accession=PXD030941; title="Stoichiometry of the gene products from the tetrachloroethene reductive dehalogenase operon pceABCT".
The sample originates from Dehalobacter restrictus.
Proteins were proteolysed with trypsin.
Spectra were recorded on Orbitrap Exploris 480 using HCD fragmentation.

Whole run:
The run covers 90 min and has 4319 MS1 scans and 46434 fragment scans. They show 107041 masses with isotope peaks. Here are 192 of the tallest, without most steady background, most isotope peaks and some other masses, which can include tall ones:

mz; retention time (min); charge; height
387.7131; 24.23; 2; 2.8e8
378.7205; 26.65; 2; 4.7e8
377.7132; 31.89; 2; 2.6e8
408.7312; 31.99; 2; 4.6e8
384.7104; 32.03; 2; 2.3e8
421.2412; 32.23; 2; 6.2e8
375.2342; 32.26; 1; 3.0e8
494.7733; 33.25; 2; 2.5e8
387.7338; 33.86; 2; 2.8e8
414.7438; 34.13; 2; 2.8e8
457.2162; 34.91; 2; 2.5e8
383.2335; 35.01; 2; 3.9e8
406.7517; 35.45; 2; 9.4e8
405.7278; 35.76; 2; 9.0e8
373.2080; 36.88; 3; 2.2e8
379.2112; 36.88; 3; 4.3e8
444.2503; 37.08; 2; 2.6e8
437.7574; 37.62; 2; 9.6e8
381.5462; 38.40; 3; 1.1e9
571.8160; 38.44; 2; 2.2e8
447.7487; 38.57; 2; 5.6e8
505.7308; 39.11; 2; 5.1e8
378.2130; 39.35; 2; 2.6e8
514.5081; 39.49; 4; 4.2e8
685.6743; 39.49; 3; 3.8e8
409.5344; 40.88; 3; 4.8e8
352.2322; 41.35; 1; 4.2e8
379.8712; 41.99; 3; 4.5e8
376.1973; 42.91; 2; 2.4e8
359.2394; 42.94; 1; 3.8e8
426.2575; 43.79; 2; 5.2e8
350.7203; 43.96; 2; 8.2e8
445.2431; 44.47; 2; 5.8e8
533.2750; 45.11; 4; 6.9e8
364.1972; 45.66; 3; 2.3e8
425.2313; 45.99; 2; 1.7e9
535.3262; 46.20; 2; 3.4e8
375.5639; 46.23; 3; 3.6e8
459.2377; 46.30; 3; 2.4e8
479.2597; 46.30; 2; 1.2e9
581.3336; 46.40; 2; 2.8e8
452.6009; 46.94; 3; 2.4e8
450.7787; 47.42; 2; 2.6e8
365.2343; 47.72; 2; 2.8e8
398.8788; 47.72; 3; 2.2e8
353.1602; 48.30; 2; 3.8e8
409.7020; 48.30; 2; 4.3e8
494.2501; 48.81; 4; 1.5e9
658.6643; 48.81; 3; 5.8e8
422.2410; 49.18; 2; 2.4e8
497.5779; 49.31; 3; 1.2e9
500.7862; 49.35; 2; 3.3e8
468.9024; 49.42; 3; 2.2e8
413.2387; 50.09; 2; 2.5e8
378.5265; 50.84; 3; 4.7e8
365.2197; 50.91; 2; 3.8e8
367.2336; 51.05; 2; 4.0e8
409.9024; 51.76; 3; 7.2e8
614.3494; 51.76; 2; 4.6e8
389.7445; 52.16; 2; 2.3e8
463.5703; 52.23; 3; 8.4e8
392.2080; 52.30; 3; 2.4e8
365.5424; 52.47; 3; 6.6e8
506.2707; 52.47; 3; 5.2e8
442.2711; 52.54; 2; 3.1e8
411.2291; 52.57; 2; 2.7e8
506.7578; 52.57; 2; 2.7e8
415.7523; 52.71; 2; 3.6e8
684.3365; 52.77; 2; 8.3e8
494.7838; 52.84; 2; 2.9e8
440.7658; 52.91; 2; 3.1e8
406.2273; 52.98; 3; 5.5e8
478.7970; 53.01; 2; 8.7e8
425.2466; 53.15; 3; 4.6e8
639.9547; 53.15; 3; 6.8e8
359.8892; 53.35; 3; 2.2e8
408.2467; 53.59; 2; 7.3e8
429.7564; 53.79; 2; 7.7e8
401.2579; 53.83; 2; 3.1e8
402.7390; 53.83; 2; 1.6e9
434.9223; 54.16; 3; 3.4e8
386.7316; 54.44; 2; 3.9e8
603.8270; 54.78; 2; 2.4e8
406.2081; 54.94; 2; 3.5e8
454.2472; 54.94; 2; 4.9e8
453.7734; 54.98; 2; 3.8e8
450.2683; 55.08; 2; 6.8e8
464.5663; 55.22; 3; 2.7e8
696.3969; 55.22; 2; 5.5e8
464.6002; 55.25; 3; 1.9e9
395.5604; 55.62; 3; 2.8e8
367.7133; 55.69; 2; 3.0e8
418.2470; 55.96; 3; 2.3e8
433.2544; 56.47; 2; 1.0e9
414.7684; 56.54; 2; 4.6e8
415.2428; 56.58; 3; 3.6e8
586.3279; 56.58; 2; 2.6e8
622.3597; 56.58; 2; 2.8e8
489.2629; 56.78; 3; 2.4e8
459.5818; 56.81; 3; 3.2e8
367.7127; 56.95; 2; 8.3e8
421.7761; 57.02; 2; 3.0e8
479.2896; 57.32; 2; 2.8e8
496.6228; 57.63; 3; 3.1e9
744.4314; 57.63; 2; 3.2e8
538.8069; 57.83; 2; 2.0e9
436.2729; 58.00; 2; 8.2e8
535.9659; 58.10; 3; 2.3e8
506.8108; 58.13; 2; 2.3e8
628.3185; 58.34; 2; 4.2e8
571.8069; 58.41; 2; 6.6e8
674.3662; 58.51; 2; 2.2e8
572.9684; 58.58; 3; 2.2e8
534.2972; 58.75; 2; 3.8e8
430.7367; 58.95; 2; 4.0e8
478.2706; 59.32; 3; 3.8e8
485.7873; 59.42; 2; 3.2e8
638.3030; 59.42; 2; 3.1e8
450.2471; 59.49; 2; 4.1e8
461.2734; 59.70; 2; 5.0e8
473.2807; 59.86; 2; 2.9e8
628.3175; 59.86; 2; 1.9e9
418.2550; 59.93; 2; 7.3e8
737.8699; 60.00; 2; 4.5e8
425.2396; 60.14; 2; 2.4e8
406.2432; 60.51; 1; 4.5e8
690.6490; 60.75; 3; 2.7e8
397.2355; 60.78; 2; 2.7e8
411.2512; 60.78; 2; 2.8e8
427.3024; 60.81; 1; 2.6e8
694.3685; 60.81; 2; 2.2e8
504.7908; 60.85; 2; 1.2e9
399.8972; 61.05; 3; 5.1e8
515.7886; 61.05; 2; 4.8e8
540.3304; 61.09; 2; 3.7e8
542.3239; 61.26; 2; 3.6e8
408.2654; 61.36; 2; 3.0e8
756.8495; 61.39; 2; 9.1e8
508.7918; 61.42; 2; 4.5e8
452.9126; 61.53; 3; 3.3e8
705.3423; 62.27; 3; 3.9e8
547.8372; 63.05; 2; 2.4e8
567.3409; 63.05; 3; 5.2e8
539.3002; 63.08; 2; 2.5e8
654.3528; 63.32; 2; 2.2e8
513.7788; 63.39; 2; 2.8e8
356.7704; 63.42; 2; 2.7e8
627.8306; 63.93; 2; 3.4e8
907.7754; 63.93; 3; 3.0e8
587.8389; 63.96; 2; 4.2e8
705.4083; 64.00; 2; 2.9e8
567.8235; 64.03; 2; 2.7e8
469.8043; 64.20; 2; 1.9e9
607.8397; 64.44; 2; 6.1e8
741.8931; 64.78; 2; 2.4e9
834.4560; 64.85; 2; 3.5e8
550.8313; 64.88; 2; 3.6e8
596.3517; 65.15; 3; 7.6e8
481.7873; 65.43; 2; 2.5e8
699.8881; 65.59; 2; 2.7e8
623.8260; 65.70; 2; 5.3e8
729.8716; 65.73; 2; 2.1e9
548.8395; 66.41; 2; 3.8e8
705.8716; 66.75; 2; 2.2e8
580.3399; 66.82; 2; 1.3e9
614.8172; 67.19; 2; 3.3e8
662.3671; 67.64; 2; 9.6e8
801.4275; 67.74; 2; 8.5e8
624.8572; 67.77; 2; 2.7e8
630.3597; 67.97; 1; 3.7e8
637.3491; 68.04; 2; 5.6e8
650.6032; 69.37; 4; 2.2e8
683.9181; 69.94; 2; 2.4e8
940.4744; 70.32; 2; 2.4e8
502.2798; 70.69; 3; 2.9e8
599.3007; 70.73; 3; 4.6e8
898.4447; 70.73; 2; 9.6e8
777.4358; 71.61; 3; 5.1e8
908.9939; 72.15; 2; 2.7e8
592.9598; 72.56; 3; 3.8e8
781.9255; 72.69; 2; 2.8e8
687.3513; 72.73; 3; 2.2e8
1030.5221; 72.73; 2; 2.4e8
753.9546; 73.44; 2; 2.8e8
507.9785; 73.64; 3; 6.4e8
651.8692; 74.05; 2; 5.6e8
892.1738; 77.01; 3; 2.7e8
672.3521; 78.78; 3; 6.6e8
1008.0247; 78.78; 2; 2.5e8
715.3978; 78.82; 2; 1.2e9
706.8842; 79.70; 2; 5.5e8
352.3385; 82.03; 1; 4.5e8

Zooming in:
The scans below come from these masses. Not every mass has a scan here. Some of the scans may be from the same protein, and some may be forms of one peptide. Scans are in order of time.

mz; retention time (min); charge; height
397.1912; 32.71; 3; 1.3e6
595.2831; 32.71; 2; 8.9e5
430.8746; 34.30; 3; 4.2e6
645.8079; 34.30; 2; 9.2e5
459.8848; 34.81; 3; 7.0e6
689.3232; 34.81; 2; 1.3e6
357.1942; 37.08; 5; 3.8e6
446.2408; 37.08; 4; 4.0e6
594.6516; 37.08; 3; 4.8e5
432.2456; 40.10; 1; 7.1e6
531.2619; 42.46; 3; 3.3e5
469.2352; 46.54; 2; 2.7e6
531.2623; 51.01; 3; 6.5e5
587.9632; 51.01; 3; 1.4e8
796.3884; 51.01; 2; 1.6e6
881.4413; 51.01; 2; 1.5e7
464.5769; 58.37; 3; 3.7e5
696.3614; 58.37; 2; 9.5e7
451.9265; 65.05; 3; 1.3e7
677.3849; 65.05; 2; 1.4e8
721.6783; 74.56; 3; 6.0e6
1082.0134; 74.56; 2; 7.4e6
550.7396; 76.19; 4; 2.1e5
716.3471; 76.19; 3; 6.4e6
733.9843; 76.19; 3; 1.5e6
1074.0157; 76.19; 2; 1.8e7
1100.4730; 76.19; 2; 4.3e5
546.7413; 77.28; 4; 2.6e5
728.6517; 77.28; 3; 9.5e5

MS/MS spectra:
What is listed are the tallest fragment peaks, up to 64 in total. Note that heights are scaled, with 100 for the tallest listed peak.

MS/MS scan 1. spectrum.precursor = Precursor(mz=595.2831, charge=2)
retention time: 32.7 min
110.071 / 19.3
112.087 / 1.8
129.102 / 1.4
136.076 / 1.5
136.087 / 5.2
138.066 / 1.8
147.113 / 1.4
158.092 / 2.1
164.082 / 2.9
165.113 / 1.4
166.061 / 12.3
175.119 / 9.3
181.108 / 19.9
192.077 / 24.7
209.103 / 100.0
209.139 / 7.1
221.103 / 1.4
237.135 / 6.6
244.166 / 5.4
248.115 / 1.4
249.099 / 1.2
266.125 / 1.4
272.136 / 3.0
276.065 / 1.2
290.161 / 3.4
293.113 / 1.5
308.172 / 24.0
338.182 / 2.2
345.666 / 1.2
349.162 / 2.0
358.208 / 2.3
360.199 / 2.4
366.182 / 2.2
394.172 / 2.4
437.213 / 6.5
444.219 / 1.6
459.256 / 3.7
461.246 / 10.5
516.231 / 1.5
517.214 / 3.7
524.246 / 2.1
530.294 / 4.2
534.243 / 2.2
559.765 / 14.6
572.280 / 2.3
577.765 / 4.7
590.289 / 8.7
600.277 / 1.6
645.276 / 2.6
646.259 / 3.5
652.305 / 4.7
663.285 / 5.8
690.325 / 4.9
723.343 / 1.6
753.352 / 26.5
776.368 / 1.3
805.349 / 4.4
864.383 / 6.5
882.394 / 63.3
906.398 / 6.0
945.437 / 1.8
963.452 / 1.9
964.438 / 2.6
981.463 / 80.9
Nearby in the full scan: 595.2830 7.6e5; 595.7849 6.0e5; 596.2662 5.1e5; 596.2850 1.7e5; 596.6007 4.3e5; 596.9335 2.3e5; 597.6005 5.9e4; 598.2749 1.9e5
Best candidate: AHVEYETANR
Confidence in the match: confident, 99%
Ions assigned:
175.119	y1 +R
360.199	y3 +AN
461.246	y4 +T
590.289	y5 +E
753.352	y6 +Y
882.394	y7 +E
981.463	y8 +V
559.765	y9²⁺ +H
209.103	b2 +AH
308.172	b3 +V
437.213	b4 +E
600.277	b5 +Y
158.092	y1-NH3
272.136	y2-NH3
444.219	y4-NH3
572.280	y5-H2O
864.383	y7-H2O
963.452	y8-H2O
964.438	y8-NH3
290.161	b3-H2O
181.108	a2
209.139	internal HV-CO
237.135	internal HV
293.113	internal EY
110.071	Imm-H
112.087	Imm-R-NH3
136.076	Imm-Y

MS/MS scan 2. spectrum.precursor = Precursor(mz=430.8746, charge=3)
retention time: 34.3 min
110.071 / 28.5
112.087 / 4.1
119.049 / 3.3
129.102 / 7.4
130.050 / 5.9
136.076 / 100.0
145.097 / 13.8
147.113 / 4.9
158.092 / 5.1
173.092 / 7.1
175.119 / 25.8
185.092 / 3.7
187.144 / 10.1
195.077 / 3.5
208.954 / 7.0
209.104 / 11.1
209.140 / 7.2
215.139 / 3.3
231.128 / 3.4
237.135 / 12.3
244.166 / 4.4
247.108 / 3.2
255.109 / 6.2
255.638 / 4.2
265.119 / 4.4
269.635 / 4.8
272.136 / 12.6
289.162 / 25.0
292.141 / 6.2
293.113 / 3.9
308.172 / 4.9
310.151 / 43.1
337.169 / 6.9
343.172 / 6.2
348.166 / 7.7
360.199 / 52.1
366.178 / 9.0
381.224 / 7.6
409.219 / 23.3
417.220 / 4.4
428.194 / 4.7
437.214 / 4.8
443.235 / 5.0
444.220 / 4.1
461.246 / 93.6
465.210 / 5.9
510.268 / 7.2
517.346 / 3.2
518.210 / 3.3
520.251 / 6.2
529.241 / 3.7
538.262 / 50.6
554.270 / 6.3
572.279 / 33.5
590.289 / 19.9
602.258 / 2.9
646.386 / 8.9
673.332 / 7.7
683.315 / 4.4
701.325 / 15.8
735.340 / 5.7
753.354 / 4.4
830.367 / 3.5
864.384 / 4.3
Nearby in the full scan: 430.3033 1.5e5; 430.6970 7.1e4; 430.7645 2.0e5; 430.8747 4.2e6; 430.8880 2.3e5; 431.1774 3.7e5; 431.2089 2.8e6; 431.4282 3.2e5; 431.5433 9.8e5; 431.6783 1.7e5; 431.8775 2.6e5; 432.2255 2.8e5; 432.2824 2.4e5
Relative to scan 1, the neutral mass is about 101.05 Da heavier. Recurring here: scan 1's y1, y3, y4, y5 and y6. Shifted by that mass: that scan's b2 to 310.151 (b3 here), b3 to 409.219 (b4 here), b4 to 538.262 (b5 here), b5 to 701.325 (b6 here).
Best candidate: TAHVEYETANR
Confidence in the match: confident, 99%
Ions assigned:
175.119	y1 +R
289.162	y2 +N
360.199	y3 +A
461.246	y4 +T
231.128	y4²⁺
590.289	y5 +E
753.354	y6 +Y
173.092	b2 +TA
310.151	b3 +H
409.219	b4 +V
538.262	b5 +E
269.635	b5²⁺
701.325	b6 +Y
830.367	b7 +E
158.092	y1-NH3
272.136	y2-NH3
343.172	y3-NH3
443.235	y4-H2O
444.220	y4-NH3
572.279	y5-H2O
735.340	y6-H2O
864.384	y7-H2O
292.141	b3-H2O
520.251	b5-H2O
683.315	b6-H2O
145.097	a2
381.224	a4
510.268	a5
673.332	a6
209.104	internal AH
209.140	internal HV-CO
237.135	internal HV
265.119	internal EY-CO
293.113	internal EY
308.172	internal AHV
348.166	internal HVE-H2O
366.178	internal HVE
437.214	internal AHVE
529.241	internal HVEY
110.071	Imm-H
112.087	Imm-R-NH3
136.076	Imm-Y

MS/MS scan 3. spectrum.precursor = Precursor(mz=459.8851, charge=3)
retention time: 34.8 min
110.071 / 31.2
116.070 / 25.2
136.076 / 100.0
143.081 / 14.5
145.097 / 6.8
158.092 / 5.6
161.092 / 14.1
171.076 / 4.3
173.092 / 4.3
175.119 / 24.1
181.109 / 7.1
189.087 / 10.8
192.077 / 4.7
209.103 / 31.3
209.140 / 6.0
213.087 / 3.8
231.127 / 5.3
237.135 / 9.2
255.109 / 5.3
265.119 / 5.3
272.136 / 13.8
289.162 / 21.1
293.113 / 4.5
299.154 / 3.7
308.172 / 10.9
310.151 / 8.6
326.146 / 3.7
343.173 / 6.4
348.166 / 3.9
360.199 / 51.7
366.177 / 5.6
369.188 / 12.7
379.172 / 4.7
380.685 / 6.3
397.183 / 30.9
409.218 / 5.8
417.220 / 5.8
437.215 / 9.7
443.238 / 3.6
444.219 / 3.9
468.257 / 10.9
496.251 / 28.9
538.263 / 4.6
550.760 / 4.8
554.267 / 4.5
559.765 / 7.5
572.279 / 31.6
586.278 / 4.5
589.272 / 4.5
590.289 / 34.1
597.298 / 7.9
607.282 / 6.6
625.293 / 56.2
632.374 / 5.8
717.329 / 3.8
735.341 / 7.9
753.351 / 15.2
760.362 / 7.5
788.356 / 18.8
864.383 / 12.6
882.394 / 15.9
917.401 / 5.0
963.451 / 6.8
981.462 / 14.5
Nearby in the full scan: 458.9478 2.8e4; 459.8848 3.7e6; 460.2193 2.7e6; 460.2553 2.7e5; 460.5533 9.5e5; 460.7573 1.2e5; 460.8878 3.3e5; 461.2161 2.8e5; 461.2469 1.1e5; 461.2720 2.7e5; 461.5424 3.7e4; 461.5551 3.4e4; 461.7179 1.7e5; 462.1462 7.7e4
Compared with scan 2, this peptide measures about 87.03 Da heavier. The peaks in common include scan 2's y1, y2, y3, y4²⁺, y5 and y6. Moved by the same mass: that scan's b3 to 397.183 (b4 here), b4 to 496.251 (b5 here), b5 to 625.293 (b6 here), b6 to 788.356 (b7 here), b7 to 917.401 (b8 here).
Best candidate: STAHVEYETANR
Confidence in the match: confident, 99%
Ions assigned:
175.119	y1 +R
289.162	y2 +N
360.199	y3 +A
231.127	y4²⁺ +T
590.289	y5 +E
753.351	y6 +Y
882.394	y7 +E
981.462	y8 +V
559.765	y9²⁺ +H
189.087	b2 +ST
397.183	b4 +AH
496.251	b5 +V
625.293	b6 +E
788.356	b7 +Y
917.401	b8 +E
158.092	y1-NH3
272.136	y2-NH3
343.173	y3-NH3
443.238	y4-H2O
444.219	y4-NH3
572.279	y5-H2O
735.341	y6-H2O
864.383	y7-H2O
963.451	y8-H2O
550.760	y9-H2O²⁺
586.278	y10-H2O²⁺
171.076	b2-H2O
379.172	b4-H2O
607.282	b6-H2O
161.092	a2
369.188	a4
468.257	a5
597.298	a6
760.362	a7
145.097	internal TA-CO
173.092	internal TA
181.109	internal AH-CO
209.103	internal AH
209.140	internal HV-CO
237.135	internal HV
265.119	internal EY-CO
293.113	internal EY
308.172	internal AHV
310.151	internal TAH
348.166	internal HVE-H2O
366.177	internal HVE
409.218	internal TAHV
437.215	internal AHVE
110.071	Imm-H
136.076	Imm-Y

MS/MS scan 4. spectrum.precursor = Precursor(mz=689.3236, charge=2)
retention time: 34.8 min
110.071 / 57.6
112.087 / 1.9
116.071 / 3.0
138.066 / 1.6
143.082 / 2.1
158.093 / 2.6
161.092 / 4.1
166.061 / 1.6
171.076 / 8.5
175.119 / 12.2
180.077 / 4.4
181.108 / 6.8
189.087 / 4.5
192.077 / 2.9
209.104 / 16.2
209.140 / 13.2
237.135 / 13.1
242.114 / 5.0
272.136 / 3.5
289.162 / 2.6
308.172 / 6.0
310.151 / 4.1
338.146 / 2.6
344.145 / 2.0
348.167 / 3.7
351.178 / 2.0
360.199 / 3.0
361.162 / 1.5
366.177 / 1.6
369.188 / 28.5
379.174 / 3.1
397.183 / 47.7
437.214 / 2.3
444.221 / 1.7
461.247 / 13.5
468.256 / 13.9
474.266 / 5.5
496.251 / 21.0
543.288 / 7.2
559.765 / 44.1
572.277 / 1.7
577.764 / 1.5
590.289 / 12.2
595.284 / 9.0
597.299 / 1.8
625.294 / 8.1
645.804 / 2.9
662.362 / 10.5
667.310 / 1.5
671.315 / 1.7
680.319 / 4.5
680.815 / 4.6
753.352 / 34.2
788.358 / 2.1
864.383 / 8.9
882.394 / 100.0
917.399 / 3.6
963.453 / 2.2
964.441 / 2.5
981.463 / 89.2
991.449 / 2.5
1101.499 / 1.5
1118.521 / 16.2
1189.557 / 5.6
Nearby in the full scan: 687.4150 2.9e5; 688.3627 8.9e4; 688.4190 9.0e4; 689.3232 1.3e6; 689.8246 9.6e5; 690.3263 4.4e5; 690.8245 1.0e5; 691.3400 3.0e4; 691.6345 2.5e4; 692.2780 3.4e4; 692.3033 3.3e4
The same neutral mass as scan 3, in a different charge state and at about the same time. Shared peaks include that scan's y1, y2, y3, y5, y6, y7, y8 and y9²⁺.
Best candidate: STAHVEYETANR
Confidence in the match: confident, 99%
Ions assigned:
175.119	y1 +R
289.162	y2 +N
360.199	y3 +A
461.247	y4 +T
590.289	y5 +E
753.352	y6 +Y
882.394	y7 +E
981.463	y8 +V
1118.521	y9 +H
559.765	y9²⁺
1189.557	y10 +A
595.284	y10²⁺
645.804	y11²⁺ +T
189.087	b2 +ST
397.183	b4 +AH
496.251	b5 +V
625.294	b6 +E
788.358	b7 +Y
917.399	b8 +E
158.093	y1-NH3
272.136	y2-NH3
444.221	y4-NH3
572.277	y5-H2O
864.383	y7-H2O
963.453	y8-H2O
964.441	y8-NH3
1101.499	y9-NH3
171.076	b2-H2O
242.114	b3-H2O
379.174	b4-H2O
161.092	a2
369.188	a4
468.256	a5
597.299	a6
680.319	precursor-H2O²⁺
680.815	precursor-NH3²⁺
181.108	internal AH-CO
209.104	internal AH
209.140	internal HV-CO
237.135	internal HV
308.172	internal AHV
310.151	internal TAH
348.167	internal HVE-H2O
366.177	internal HVE
437.214	internal AHVE
110.071	Imm-H
112.087	Imm-R-NH3

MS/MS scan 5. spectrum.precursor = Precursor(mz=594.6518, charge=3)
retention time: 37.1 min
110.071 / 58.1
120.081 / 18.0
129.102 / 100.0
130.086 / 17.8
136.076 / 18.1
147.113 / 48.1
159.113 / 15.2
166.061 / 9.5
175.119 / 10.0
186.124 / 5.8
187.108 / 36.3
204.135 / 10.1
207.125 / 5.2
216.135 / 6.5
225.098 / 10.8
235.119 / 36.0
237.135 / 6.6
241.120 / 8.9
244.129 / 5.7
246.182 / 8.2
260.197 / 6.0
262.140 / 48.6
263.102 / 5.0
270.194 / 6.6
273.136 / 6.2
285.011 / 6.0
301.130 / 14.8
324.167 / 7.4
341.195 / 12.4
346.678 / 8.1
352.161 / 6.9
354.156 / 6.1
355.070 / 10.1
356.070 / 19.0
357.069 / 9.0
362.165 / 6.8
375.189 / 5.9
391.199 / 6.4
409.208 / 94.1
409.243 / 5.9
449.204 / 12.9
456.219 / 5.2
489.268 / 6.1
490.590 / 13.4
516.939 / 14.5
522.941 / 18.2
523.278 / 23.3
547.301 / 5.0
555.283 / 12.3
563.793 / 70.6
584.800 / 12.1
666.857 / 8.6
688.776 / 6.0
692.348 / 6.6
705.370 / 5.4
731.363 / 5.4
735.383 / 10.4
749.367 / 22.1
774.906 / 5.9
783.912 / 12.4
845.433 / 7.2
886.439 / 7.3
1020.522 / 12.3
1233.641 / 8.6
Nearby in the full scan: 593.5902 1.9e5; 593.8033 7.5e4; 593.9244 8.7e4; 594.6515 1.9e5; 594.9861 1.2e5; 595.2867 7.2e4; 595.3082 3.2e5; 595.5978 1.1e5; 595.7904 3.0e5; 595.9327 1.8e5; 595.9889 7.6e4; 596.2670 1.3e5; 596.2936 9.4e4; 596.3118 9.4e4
Best candidate: SKPHVNVGTIGHVDHGK
Confidence in the match: confident, 99%
Ions assigned:
147.113	y1 +K
204.135	y2 +G
341.195	y3 +H
456.219	y4 +D
555.283	y5 +V
692.348	y6 +H
346.678	y6²⁺
749.367	y7 +G
375.189	y7²⁺
1020.522	y10 +GTI
1233.641	y12 +NV
666.857	y13²⁺ +V
735.383	y14²⁺ +H
490.590	y14³⁺
783.912	y15²⁺ +P
522.941	y15³⁺
216.135	b2 +SK
129.102	y1-H2O
130.086	y1-NH3
186.124	y2-H2O
187.108	y2-NH3
324.167	y3-NH3
731.363	y7-H2O
845.433	y8-NH3
774.906	y15-H2O²⁺
352.161	internal HVD
547.301	internal PHVNV
110.071	Imm-H
523.278	y15³⁺ M+1

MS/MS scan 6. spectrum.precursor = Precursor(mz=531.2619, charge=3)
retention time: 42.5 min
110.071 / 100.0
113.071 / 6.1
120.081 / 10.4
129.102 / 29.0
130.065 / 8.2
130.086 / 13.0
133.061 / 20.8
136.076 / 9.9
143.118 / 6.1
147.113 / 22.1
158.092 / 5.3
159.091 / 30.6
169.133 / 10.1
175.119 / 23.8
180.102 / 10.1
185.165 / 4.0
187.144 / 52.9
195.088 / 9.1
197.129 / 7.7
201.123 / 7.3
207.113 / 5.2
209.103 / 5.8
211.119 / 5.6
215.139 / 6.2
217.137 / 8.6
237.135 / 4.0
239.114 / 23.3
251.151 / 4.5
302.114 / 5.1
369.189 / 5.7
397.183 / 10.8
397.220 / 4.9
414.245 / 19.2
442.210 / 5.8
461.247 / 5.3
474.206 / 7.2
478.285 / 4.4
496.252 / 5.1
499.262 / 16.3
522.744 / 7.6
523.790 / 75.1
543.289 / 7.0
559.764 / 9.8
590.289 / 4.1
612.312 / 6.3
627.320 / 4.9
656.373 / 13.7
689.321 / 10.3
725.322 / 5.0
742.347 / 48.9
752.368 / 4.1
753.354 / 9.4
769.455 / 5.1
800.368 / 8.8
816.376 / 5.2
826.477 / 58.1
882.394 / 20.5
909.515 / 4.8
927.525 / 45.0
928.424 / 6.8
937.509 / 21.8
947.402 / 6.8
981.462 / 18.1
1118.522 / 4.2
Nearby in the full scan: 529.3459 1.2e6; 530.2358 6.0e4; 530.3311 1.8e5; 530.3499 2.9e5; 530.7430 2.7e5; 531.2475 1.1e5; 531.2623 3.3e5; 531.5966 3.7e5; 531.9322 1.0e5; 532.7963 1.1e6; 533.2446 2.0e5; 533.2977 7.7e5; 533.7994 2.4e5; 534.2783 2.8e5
Compared with scan 3, the neutral mass is about 214.13 Da heavier. The peaks in common include that scan's y1, y5, y6, y7, y8 and y9²⁺.
Best candidate: TISTAHVEYETANR
Confidence in the match: confident, 99%
Ions assigned:
175.119	y1 +R
461.247	y4 +TAN
590.289	y5 +E
753.354	y6 +Y
882.394	y7 +E
981.462	y8 +V
1118.522	y9 +H
559.764	y9²⁺
689.321	y12²⁺ +STA
215.139	b2 +TI
158.092	y1-NH3
197.129	b2-H2O
187.144	a2
397.183	internal STAH
110.071	Imm-H
136.076	Imm-Y

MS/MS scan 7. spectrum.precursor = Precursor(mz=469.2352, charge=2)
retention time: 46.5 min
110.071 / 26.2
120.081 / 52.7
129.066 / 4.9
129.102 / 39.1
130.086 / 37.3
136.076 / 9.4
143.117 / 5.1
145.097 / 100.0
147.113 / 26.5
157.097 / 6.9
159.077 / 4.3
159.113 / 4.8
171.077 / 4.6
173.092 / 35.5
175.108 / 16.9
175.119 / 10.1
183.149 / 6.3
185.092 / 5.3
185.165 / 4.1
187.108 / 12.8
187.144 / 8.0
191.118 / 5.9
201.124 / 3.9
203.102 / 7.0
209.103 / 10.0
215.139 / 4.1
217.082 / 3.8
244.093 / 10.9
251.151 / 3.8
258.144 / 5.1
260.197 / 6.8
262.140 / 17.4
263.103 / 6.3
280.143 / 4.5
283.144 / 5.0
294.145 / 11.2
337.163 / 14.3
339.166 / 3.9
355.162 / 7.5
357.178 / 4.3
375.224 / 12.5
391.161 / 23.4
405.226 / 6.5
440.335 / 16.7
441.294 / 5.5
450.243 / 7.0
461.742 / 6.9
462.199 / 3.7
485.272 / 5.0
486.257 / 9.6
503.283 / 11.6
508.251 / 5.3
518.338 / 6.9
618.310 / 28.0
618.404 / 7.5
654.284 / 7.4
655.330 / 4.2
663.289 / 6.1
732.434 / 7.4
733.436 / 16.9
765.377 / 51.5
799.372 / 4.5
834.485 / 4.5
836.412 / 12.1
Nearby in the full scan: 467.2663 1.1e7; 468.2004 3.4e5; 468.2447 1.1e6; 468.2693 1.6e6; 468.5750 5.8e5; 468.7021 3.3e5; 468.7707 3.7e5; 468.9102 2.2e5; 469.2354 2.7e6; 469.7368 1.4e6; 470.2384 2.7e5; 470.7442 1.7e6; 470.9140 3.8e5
Best candidate: TAFDQIDK
Confidence in the match: confident, 99%
Ions assigned:
147.113	y1 +K
262.140	y2 +D
375.224	y3 +I
503.283	y4 +Q
618.310	y5 +D
765.377	y6 +F
836.412	y7 +A
173.092	b2 +TA
129.102	y1-H2O
130.086	y1-NH3
485.272	y4-H2O
486.257	y4-NH3
145.097	a2
244.093	internal DQ
263.103	internal FD
357.178	internal DQI
391.161	internal FDQ
462.199	internal AFDQ
120.081	Imm-F

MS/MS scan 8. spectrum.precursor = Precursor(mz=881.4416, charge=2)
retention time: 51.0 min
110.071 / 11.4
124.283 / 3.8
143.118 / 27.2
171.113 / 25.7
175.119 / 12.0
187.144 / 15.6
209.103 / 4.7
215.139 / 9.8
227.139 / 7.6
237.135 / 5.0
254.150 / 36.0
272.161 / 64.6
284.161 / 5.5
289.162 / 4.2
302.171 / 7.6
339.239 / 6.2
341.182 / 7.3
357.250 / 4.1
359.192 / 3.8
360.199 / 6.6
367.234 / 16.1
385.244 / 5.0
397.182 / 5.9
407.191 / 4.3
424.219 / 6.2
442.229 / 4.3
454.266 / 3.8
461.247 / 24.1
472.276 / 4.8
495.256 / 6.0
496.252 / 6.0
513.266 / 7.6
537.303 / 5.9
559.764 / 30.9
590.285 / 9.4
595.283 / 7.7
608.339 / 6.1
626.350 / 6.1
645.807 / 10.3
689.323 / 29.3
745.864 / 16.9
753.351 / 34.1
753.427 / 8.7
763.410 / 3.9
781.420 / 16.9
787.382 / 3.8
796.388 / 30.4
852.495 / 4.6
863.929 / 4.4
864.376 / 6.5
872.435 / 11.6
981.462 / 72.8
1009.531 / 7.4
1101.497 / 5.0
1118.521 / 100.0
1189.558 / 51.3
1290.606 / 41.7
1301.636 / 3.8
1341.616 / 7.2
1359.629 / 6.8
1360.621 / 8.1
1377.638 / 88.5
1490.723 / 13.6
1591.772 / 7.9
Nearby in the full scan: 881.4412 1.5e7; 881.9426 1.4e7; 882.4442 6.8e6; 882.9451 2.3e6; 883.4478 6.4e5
Relative to scan 6, this peptide measures about 170.10 Da heavier. Recurring here: scan 6's y1, y4, y5, y6, y8, y9, y9²⁺ and y12²⁺. Shifted by that mass: scan 6's b2 to 385.244 (b4 here).
Best candidate: GITISTAHVEYETANR
Confidence in the match: confident, 99%
Ions assigned:
175.119	y1 +R
289.162	y2 +N
360.199	y3 +A
461.247	y4 +T
590.285	y5 +E
753.351	y6 +Y
981.462	y8 +VE
1118.521	y9 +H
559.764	y9²⁺
1189.558	y10 +A
595.283	y10²⁺
1290.606	y11 +T
645.807	y11²⁺
1377.638	y12 +S
689.323	y12²⁺
1490.723	y13 +I
745.864	y13²⁺
1591.772	y14 +T
796.388	y14²⁺
171.113	b2 +GI
272.161	b3 +T
385.244	b4 +I
472.276	b5 +S
781.420	b8 +TAH
1009.531	b10 +VE
1301.636	b12 +YE
864.376	y7-H2O
1101.497	y9-NH3
1359.629	y12-H2O
1360.621	y12-NH3
787.382	y14-H2O²⁺
254.150	b3-H2O
367.234	b4-H2O
454.266	b5-H2O
626.350	b7-H2O
763.410	b8-H2O
143.118	a2
357.250	a4
753.427	a8
872.435	precursor-H2O²⁺
187.144	internal IT-CO
209.103	internal AH
215.139	internal IT
237.135	internal HV
284.161	internal TIS-H2O
302.171	internal TIS
397.182	internal STAH
110.071	Imm-H

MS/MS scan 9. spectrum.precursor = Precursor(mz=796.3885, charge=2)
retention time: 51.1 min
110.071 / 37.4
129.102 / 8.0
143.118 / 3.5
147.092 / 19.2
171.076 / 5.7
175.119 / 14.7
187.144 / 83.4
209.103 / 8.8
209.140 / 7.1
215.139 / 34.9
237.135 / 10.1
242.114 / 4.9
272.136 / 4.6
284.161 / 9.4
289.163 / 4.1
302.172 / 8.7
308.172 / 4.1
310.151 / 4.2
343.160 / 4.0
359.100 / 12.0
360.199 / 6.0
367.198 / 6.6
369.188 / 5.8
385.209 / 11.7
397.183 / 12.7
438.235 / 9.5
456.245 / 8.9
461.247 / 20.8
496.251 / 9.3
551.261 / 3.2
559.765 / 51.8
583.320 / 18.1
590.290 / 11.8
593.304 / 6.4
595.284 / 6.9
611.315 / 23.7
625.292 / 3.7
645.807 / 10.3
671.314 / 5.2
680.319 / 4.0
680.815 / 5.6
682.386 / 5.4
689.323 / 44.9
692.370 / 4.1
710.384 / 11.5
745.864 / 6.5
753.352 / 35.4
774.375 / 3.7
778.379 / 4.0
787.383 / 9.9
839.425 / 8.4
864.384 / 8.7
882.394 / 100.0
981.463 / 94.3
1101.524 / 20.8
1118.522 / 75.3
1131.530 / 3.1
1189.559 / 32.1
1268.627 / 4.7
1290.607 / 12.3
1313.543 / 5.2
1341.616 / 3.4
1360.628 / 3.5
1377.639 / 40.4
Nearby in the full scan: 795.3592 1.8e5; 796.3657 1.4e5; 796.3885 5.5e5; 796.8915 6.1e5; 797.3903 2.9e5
Same neutral mass as scan 6, at another charge, but 9 min later. Shared peaks include that scan's y4, y5, y6, y7, y8, y9, y9²⁺ and y12²⁺.
Best candidate: TISTAHVEYETANR
Confidence in the match: confident, 99%
Ions assigned:
175.119	y1 +R
289.163	y2 +N
360.199	y3 +A
461.247	y4 +T
590.290	y5 +E
753.352	y6 +Y
882.394	y7 +E
981.463	y8 +V
1118.522	y9 +H
559.765	y9²⁺
1189.559	y10 +A
595.284	y10²⁺
1290.607	y11 +T
645.807	y11²⁺
1377.639	y12 +S
689.323	y12²⁺
745.864	y13²⁺ +I
215.139	b2 +TI
302.172	b3 +S
611.315	b6 +TAH
710.384	b7 +V
839.425	b8 +E
1131.530	b10 +YE
272.136	y2-NH3
864.384	y7-H2O
680.319	y12-H2O²⁺
680.815	y12-NH3²⁺
284.161	b3-H2O
385.209	b4-H2O
456.245	b5-H2O
593.304	b6-H2O
692.370	b7-H2O
187.144	a2
583.320	a6
682.386	a7
787.383	precursor-H2O²⁺
209.103	internal AH
209.140	internal HV-CO
237.135	internal HV
308.172	internal AHV
310.151	internal TAH
397.183	internal STAH
110.071	Imm-H

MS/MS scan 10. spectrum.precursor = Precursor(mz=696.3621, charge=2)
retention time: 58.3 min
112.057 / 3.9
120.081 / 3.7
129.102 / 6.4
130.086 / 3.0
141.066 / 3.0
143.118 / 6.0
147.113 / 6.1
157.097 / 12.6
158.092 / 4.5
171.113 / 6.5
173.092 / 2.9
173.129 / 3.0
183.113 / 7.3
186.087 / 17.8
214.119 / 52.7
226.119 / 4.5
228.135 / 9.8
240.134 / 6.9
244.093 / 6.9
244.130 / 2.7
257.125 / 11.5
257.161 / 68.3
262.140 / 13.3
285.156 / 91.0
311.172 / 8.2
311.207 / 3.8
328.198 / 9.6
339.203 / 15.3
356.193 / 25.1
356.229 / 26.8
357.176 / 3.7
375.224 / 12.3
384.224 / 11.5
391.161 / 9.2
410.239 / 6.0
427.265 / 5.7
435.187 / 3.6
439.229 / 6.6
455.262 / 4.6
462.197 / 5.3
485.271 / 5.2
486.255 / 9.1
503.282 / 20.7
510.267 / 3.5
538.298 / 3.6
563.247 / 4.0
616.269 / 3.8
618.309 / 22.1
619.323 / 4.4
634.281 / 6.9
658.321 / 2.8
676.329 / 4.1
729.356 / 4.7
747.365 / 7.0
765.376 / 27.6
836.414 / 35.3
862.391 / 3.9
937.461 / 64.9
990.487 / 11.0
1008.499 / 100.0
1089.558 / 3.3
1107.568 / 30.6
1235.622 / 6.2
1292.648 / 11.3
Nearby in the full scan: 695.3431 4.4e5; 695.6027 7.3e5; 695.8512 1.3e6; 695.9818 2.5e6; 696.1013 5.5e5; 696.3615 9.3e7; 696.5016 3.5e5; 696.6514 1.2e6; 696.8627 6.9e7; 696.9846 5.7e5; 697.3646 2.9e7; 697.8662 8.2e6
Against scan 7, the neutral mass is about 454.25 Da heavier. Shared peaks include that scan's y1, y2, y3, y4, y5, y6 and y7.
Best candidate: VGGAVATAFDQIDK
Confidence in the match: confident, 99%
Ions assigned:
147.113	y1 +K
262.140	y2 +D
375.224	y3 +I
503.282	y4 +Q
618.309	y5 +D
765.376	y6 +F
836.414	y7 +A
937.461	y8 +T
1008.499	y9 +A
1107.568	y10 +V
1235.622	y12 +GA
1292.648	y13 +G
157.097	b2 +VG
214.119	b3 +G
285.156	b4 +A
384.224	b5 +V
455.262	b6 +A
130.086	y1-NH3
244.130	y2-H2O
485.271	y4-H2O
486.255	y4-NH3
747.365	y6-H2O
990.487	y9-H2O
1089.558	y10-H2O
538.298	b7-H2O
129.102	a2
257.161	a4
356.229	a5
427.265	a6
143.118	internal AV-CO
171.113	internal AV
173.092	internal AT
186.087	internal GGA
228.135	internal GAV
244.093	internal DQ
357.176	internal DQI
391.161	internal FDQ
435.187	internal TAFD
462.197	internal AFDQ
120.081	Imm-F

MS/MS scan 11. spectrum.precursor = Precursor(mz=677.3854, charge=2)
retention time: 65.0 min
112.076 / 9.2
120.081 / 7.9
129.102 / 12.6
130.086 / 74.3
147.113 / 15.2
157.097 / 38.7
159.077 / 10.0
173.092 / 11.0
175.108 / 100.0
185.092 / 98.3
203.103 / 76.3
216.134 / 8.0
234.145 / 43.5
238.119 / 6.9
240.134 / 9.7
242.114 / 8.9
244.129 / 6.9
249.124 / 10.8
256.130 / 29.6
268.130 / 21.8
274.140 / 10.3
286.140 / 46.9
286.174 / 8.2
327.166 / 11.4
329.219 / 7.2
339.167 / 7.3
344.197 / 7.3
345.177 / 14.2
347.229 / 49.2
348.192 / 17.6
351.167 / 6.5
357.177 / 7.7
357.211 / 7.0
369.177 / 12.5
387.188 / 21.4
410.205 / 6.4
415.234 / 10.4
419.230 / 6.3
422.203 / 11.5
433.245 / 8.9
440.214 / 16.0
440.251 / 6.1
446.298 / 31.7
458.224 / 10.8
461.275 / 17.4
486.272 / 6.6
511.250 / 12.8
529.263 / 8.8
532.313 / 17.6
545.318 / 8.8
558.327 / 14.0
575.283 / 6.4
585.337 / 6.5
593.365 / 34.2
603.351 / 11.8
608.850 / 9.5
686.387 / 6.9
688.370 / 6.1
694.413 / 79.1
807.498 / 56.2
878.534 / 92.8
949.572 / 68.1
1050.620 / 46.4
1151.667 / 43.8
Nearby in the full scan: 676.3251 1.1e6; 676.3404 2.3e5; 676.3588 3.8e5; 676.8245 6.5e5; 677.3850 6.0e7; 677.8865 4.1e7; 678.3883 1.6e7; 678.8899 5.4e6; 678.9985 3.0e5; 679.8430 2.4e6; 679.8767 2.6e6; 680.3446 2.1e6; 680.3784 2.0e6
Best candidate: TTTTAAITFVLSK
Confidence in the match: confident, 99%
Ions assigned:
147.113	y1 +K
234.145	y2 +S
347.229	y3 +L
446.298	y4 +V
593.365	y5 +F
694.413	y6 +T
807.498	y7 +I
878.534	y8 +A
949.572	y9 +A
1050.620	y10 +T
1151.667	y11 +T
203.103	b2 +TT
129.102	y1-H2O
130.086	y1-NH3
216.134	y2-H2O
329.219	y3-H2O
185.092	b2-H2O
286.140	b3-H2O
387.188	b4-H2O
458.224	b5-H2O
529.263	b6-H2O
175.108	a2
173.092	internal TA
244.129	internal TAA
249.124	internal TF
256.130	internal TTA-H2O
274.140	internal TTA
286.174	internal AIT
345.177	internal TTAA
348.192	internal TFV
357.211	internal TAAI
433.245	internal AITF
461.275	internal ITFV
120.081	Imm-F

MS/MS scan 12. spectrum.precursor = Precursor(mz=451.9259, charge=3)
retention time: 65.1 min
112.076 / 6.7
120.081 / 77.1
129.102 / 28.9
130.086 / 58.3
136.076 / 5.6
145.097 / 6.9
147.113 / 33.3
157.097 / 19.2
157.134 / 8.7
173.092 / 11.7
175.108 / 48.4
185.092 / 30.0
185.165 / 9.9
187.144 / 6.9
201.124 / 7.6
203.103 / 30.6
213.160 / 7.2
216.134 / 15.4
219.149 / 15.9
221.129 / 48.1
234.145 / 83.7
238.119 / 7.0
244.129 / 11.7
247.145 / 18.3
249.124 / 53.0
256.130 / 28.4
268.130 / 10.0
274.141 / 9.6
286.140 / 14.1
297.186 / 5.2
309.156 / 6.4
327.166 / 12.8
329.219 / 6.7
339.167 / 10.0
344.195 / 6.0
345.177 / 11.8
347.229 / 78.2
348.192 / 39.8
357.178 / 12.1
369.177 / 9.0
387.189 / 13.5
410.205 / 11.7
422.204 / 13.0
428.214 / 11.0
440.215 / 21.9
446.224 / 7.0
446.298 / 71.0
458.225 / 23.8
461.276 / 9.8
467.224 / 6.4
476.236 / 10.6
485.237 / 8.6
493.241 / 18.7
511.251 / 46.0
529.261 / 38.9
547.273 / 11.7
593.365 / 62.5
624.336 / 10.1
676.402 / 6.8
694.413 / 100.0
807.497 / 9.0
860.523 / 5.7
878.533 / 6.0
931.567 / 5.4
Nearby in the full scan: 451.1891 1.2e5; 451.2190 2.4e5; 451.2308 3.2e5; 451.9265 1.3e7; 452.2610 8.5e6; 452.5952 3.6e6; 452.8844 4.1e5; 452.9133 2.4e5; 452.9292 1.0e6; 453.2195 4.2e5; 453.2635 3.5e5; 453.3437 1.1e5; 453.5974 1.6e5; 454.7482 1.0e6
The same neutral mass as scan 11, at another charge and at about the same time. Shared peaks include that scan's y1, y2, y3, y4, y5, y6, y7 and y8.
Best candidate: TTTTAAITFVLSK
Confidence in the match: confident, 99%
Ions assigned:
147.113	y1 +K
234.145	y2 +S
347.229	y3 +L
446.298	y4 +V
593.365	y5 +F
297.186	y5²⁺
694.413	y6 +T
807.497	y7 +I
878.533	y8 +A
203.103	b2 +TT
476.236	b5 +TTA
547.273	b6 +A
129.102	y1-H2O
130.086	y1-NH3
216.134	y2-H2O
329.219	y3-H2O
676.402	y6-H2O
860.523	y8-H2O
931.567	y9-H2O
185.092	b2-H2O
286.140	b3-H2O
387.189	b4-H2O
458.225	b5-H2O
529.261	b6-H2O
175.108	a2
145.097	internal TA-CO
173.092	internal TA
185.165	internal VL-CO
201.124	internal LS
213.160	internal VL
219.149	internal FV-CO
221.129	internal TF-CO
244.129	internal TAA
247.145	internal FV
249.124	internal TF
256.130	internal TTA-H2O
274.141	internal TTA
345.177	internal TTAA
348.192	internal TFV
461.276	internal ITFV
120.081	Imm-F

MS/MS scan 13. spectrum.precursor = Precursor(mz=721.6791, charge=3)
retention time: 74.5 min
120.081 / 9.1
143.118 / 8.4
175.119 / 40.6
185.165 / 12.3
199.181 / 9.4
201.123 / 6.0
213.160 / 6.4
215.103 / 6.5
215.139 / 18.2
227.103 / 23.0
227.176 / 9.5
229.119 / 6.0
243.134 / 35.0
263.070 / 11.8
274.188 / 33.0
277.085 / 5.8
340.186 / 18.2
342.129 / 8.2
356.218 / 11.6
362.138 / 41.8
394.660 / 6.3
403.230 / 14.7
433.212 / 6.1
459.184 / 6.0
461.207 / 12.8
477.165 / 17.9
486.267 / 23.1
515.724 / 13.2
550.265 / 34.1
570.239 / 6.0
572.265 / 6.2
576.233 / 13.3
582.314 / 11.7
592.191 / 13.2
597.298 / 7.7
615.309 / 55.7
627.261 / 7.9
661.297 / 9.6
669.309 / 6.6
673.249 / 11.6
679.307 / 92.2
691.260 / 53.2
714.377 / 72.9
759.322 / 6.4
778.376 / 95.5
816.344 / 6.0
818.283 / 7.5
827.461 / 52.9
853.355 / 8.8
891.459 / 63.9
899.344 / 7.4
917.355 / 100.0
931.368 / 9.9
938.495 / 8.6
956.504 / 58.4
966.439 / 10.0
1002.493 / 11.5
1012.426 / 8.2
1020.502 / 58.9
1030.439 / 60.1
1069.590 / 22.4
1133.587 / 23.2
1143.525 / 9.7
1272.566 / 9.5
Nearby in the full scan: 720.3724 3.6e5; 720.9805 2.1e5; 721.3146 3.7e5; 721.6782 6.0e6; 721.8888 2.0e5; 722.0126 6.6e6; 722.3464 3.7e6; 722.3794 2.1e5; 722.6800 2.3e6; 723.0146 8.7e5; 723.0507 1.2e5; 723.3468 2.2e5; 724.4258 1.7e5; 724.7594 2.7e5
Best candidate: VDM(+15.99)VDDPELLELVEM(+15.99)EVR
Confidence in the match: confident, 99%
Ions assigned:
175.119	y1 +R
274.188	y2 +V
403.230	y3 +E
550.265	y4 +M(+15.99)
679.307	y5 +E
778.376	y6 +V
891.459	y7 +L
1020.502	y8 +E
1133.587	y9 +L
215.103	b2 +VD
362.138	b3 +M(+15.99)
461.207	b4 +V
576.233	b5 +D
691.260	b6 +D
917.355	b8 +PE
1030.439	b9 +L
1143.525	b10 +L
1272.566	b11 +E
486.267	y4-CH4SO
615.309	y5-CH4SO
661.297	y5-H2O
714.377	y6-CH4SO
827.461	y7-CH4SO
956.504	y8-CH4SO
1002.493	y8-H2O
1069.590	y9-CH4SO
627.261	b6-CH4SO
673.249	b6-H2O
853.355	b8-CH4SO
899.344	b8-H2O
966.439	b9-CH4SO
1012.426	b9-H2O
433.212	a4
185.165	internal LV-CO
199.181	internal LL-CO
201.123	internal VE-CO
213.160	internal LV
215.139	internal EL-CO
227.103	internal PE
227.176	internal LL
229.119	internal VE
243.134	internal EL
263.070	internal DM(+15.99)
277.085	internal EM(+15.99)
340.186	internal PEL
342.129	internal DPE
356.218	internal ELL
477.165	internal DM(+15.99)VD
582.314	internal PELLE

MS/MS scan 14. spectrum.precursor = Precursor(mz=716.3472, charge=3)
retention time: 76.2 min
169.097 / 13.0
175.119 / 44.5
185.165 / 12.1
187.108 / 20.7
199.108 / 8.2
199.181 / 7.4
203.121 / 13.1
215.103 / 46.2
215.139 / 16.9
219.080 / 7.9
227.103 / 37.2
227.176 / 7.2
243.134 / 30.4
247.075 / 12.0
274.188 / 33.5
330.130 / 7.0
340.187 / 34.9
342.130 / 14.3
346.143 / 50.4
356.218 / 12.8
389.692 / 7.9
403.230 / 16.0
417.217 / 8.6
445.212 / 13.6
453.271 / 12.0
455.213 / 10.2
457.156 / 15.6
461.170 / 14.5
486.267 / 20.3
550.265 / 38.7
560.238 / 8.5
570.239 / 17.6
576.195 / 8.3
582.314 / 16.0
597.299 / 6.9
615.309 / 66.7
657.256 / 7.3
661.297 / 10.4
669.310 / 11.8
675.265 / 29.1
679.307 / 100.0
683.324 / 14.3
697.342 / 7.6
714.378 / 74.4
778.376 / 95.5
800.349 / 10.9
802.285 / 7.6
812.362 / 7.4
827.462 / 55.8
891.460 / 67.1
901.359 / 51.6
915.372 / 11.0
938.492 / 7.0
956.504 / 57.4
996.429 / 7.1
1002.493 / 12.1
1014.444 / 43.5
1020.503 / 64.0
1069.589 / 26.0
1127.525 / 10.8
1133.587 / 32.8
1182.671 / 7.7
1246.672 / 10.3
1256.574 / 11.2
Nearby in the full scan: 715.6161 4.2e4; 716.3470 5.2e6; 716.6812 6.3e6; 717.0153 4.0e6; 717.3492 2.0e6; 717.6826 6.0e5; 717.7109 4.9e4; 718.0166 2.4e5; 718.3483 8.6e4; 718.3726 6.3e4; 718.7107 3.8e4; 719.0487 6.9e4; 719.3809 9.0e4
Relative to scan 13, this peptide measures about 16.00 Da lighter. The peaks in common include that scan's y2, y3, y4, y5, y6, y7, y8 and y9. Shifted by that mass: scan 13's b3 to 346.143, b4 to 445.212, b5 to 560.238, b6 to 675.265, b8 to 901.359.
Best candidate: VDMVDDPELLELVEM(+15.99)EVR
Confidence in the match: confident, 99%
Ions assigned:
175.119	y1 +R
274.188	y2 +V
403.230	y3 +E
550.265	y4 +M(+15.99)
679.307	y5 +E
778.376	y6 +V
389.692	y6²⁺
891.460	y7 +L
1020.503	y8 +E
1133.587	y9 +L
1246.672	y10 +L
683.324	y17³⁺
215.103	b2 +VD
346.143	b3 +M
445.212	b4 +V
560.238	b5 +D
675.265	b6 +D
901.359	b8 +PE
1014.444	b9 +L
1127.525	b10 +L
1256.574	b11 +E
486.267	y4-CH4SO
615.309	y5-CH4SO
661.297	y5-H2O
714.378	y6-CH4SO
827.462	y7-CH4SO
956.504	y8-CH4SO
1002.493	y8-H2O
1069.589	y9-CH4SO
1182.671	y10-CH4SO
657.256	b6-H2O
996.429	b9-H2O
187.108	a2
417.217	a4
199.108	internal PE-CO
199.181	internal LL-CO
215.139	internal EL-CO
219.080	internal DM-CO
227.103	internal PE
227.176	internal LL
243.134	internal EL
247.075	internal DM
330.130	internal VDD
340.187	internal PEL
342.130	internal DPE
356.218	internal ELL
453.271	internal PELL
455.213	internal DPEL
457.156	internal DDPE
461.170	internal DMVD
582.314	internal PELLE

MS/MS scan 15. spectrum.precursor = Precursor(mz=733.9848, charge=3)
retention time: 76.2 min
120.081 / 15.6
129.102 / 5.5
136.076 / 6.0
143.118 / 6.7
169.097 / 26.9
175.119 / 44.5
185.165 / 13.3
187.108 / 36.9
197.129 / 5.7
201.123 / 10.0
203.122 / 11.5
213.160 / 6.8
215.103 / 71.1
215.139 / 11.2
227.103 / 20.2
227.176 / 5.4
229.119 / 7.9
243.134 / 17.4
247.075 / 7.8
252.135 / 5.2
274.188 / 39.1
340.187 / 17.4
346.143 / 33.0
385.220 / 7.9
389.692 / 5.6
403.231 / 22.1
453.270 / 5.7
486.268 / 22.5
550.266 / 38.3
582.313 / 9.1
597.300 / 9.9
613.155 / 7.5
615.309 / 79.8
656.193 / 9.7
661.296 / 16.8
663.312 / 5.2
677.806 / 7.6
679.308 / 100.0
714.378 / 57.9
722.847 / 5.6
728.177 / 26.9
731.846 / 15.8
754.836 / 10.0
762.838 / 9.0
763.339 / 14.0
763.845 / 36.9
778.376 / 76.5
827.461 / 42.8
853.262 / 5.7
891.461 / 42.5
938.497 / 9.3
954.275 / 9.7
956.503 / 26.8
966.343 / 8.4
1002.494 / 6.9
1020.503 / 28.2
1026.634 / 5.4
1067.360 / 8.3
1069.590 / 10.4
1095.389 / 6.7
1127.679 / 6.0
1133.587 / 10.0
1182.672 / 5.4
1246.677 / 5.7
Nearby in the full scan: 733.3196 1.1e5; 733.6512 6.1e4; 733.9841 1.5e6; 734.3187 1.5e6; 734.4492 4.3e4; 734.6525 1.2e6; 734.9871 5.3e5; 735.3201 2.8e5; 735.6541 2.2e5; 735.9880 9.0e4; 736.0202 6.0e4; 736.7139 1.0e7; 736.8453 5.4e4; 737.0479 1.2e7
Against scan 13, this peptide measures about 36.92 Da heavier. Recurring here: scan 13's y2, y3, y4, y5, y6, y7, y8 and y9. Moved by the same mass: scan 13's b5 to 613.155, b6 to 728.177, b8 to 954.275, b9 to 1067.360.
Best candidate: VDMVDDPELLELVEM(+15.99)EVR with an iron(III) ion in place of three protons (+52.911 Da); the site is not settled
Confidence in the match: probable, 90%
Ions assigned:
175.119	y1 +R
274.188	y2 +V
403.231	y3 +E
550.266	y4 +M(+15.99)
679.308	y5 +E
778.376	y6 +V
389.692	y6²⁺
891.461	y7 +L
1020.503	y8 +E
1133.587	y9 +L
1246.677	y10 +L
215.103	b2 +VD
346.143	b3 +M
613.155	b5 +VD(+52.91)
728.177	b6 +D
954.275	b8 +PE
1067.360	b9 +L
385.220	y3-H2O
486.268	y4-CH4SO
615.309	y5-CH4SO
661.296	y5-H2O
714.378	y6-CH4SO
827.461	y7-CH4SO
956.503	y8-CH4SO
1002.494	y8-H2O
1069.590	y9-CH4SO
1182.672	y10-CH4SO
187.108	a2
185.165	internal LV-CO
201.123	internal VE-CO
213.160	internal LV
215.139	internal EL-CO
227.103	internal PE
227.176	internal LL
229.119	internal VE
243.134	internal EL
247.075	internal DM
340.187	internal PEL
453.270	internal PELL
582.313	internal PELLE

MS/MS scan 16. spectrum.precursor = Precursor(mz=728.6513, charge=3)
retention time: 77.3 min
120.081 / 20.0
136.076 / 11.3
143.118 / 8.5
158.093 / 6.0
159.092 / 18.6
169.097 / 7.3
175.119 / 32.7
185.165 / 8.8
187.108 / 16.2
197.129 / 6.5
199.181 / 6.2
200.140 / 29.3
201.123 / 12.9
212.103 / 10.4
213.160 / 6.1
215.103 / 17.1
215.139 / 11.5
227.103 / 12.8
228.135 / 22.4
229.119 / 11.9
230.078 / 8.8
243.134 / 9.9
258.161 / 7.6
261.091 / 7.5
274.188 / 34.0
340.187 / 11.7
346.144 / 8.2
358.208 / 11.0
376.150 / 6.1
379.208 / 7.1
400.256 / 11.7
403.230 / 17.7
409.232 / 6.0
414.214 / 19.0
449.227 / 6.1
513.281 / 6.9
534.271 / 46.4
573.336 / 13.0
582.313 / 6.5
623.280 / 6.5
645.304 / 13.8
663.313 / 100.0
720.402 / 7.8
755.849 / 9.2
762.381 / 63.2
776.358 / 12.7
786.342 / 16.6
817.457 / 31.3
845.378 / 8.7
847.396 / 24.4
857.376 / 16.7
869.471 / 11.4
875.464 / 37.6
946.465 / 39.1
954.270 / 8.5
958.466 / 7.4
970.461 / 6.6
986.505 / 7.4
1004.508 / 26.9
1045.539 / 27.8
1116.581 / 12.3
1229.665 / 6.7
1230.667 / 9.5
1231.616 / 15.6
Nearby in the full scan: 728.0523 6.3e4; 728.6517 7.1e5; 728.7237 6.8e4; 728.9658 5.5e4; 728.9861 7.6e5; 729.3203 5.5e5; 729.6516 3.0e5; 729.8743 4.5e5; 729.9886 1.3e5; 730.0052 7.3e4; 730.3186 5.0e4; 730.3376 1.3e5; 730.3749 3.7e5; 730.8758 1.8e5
Relative to scan 15, this peptide measures about 16.00 Da lighter. Shared peaks include that scan's b2, b3, b8, y1, y2 and y3. Shifted by that mass: scan 15's y4 to 534.271, y5 to 663.313, y6 to 762.381, y7 to 875.464, y8 to 1004.508.
Best candidate: VDMVDDPELLELVEMEVR + an iron(III) ion in place of three protons (+52.911 Da) (site open)
Confidence in the match: probable, 90%
Ions assigned:
175.119	y1 +R
274.188	y2 +V
403.230	y3 +E
534.271	y4 +M
663.313	y5 +E
762.381	y6 +V
875.464	y7 +L
1004.508	y8 +E
1230.667	y10 +LL
215.103	b2 +VD
346.144	b3 +M
954.270	b8
158.093	y1-NH3
645.304	y5-H2O
986.505	y8-H2O
187.108	a2
185.165	internal LV-CO
201.123	internal VE-CO
213.160	internal LV
215.139	internal EL-CO
227.103	internal PE
229.119	internal VE
243.134	internal EL
261.091	internal EM
340.187	internal PEL
582.313	internal PELLE

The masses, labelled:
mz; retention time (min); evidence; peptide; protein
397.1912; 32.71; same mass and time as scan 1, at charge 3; AHVEYETANR; tuf
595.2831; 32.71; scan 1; AHVEYETANR; tuf
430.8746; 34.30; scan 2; TAHVEYETANR; tuf
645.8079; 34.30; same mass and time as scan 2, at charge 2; TAHVEYETANR; tuf
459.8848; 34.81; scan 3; STAHVEYETANR; tuf
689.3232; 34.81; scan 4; STAHVEYETANR; tuf
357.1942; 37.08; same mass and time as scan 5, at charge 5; SKPHVNVGTIGHVDHGK; tuf
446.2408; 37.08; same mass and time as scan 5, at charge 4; SKPHVNVGTIGHVDHGK; tuf
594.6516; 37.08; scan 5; SKPHVNVGTIGHVDHGK; tuf
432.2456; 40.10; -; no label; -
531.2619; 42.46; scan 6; TISTAHVEYETANR; tuf
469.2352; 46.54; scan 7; TAFDQIDK; tuf
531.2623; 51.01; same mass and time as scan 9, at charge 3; TISTAHVEYETANR; tuf
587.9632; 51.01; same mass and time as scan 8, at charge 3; GITISTAHVEYETANR; tuf
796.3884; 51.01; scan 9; TISTAHVEYETANR; tuf
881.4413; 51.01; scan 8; GITISTAHVEYETANR; tuf
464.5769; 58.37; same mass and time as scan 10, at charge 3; VGGAVATAFDQIDK; tuf
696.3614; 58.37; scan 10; VGGAVATAFDQIDK; tuf
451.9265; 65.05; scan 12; TTTTAAITFVLSK; tuf
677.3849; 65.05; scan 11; TTTTAAITFVLSK; tuf
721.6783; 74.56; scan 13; VDM(+15.99)VDDPELLELVEM(+15.99)EVR; tuf
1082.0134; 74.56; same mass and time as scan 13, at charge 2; VDM(+15.99)VDDPELLELVEM(+15.99)EVR; tuf
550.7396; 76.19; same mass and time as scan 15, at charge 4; VDMVDDPELLELVEM(+15.99)EVR, carrying an iron(III) ion in place of three protons (+52.911 Da) at an undetermined site; tuf
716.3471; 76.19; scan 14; VDMVDDPELLELVEM(+15.99)EVR; tuf
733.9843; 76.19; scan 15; VDMVDDPELLELVEM(+15.99)EVR with an iron(III) ion in place of three protons (+52.911 Da) (unlocalised); tuf
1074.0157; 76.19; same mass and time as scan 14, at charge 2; VDMVDDPELLELVEM(+15.99)EVR; tuf
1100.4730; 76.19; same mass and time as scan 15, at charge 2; VDMVDDPELLELVEM(+15.99)EVR with an iron(III) ion in place of three protons (+52.911 Da) (unlocalised); tuf
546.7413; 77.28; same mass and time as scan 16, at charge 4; VDMVDDPELLELVEMEVR and an iron(III) ion in place of three protons (+52.911 Da), position not fixed by the fragments; tuf
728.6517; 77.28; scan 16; VDMVDDPELLELVEMEVR with an iron(III) ion in place of three protons (+52.911 Da) (unlocalised); tuf

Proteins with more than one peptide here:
- Scans 1, 2, 3, 4, 5, 6, 7, 8, 9, 10, 11, 12, 13, 14, 15 and 16: 10 peptides of Elongation factor Tu (tuf, A0A857DGL7). These scans cover residues 9-52, 60-75 and 138-155 of its 400 residues.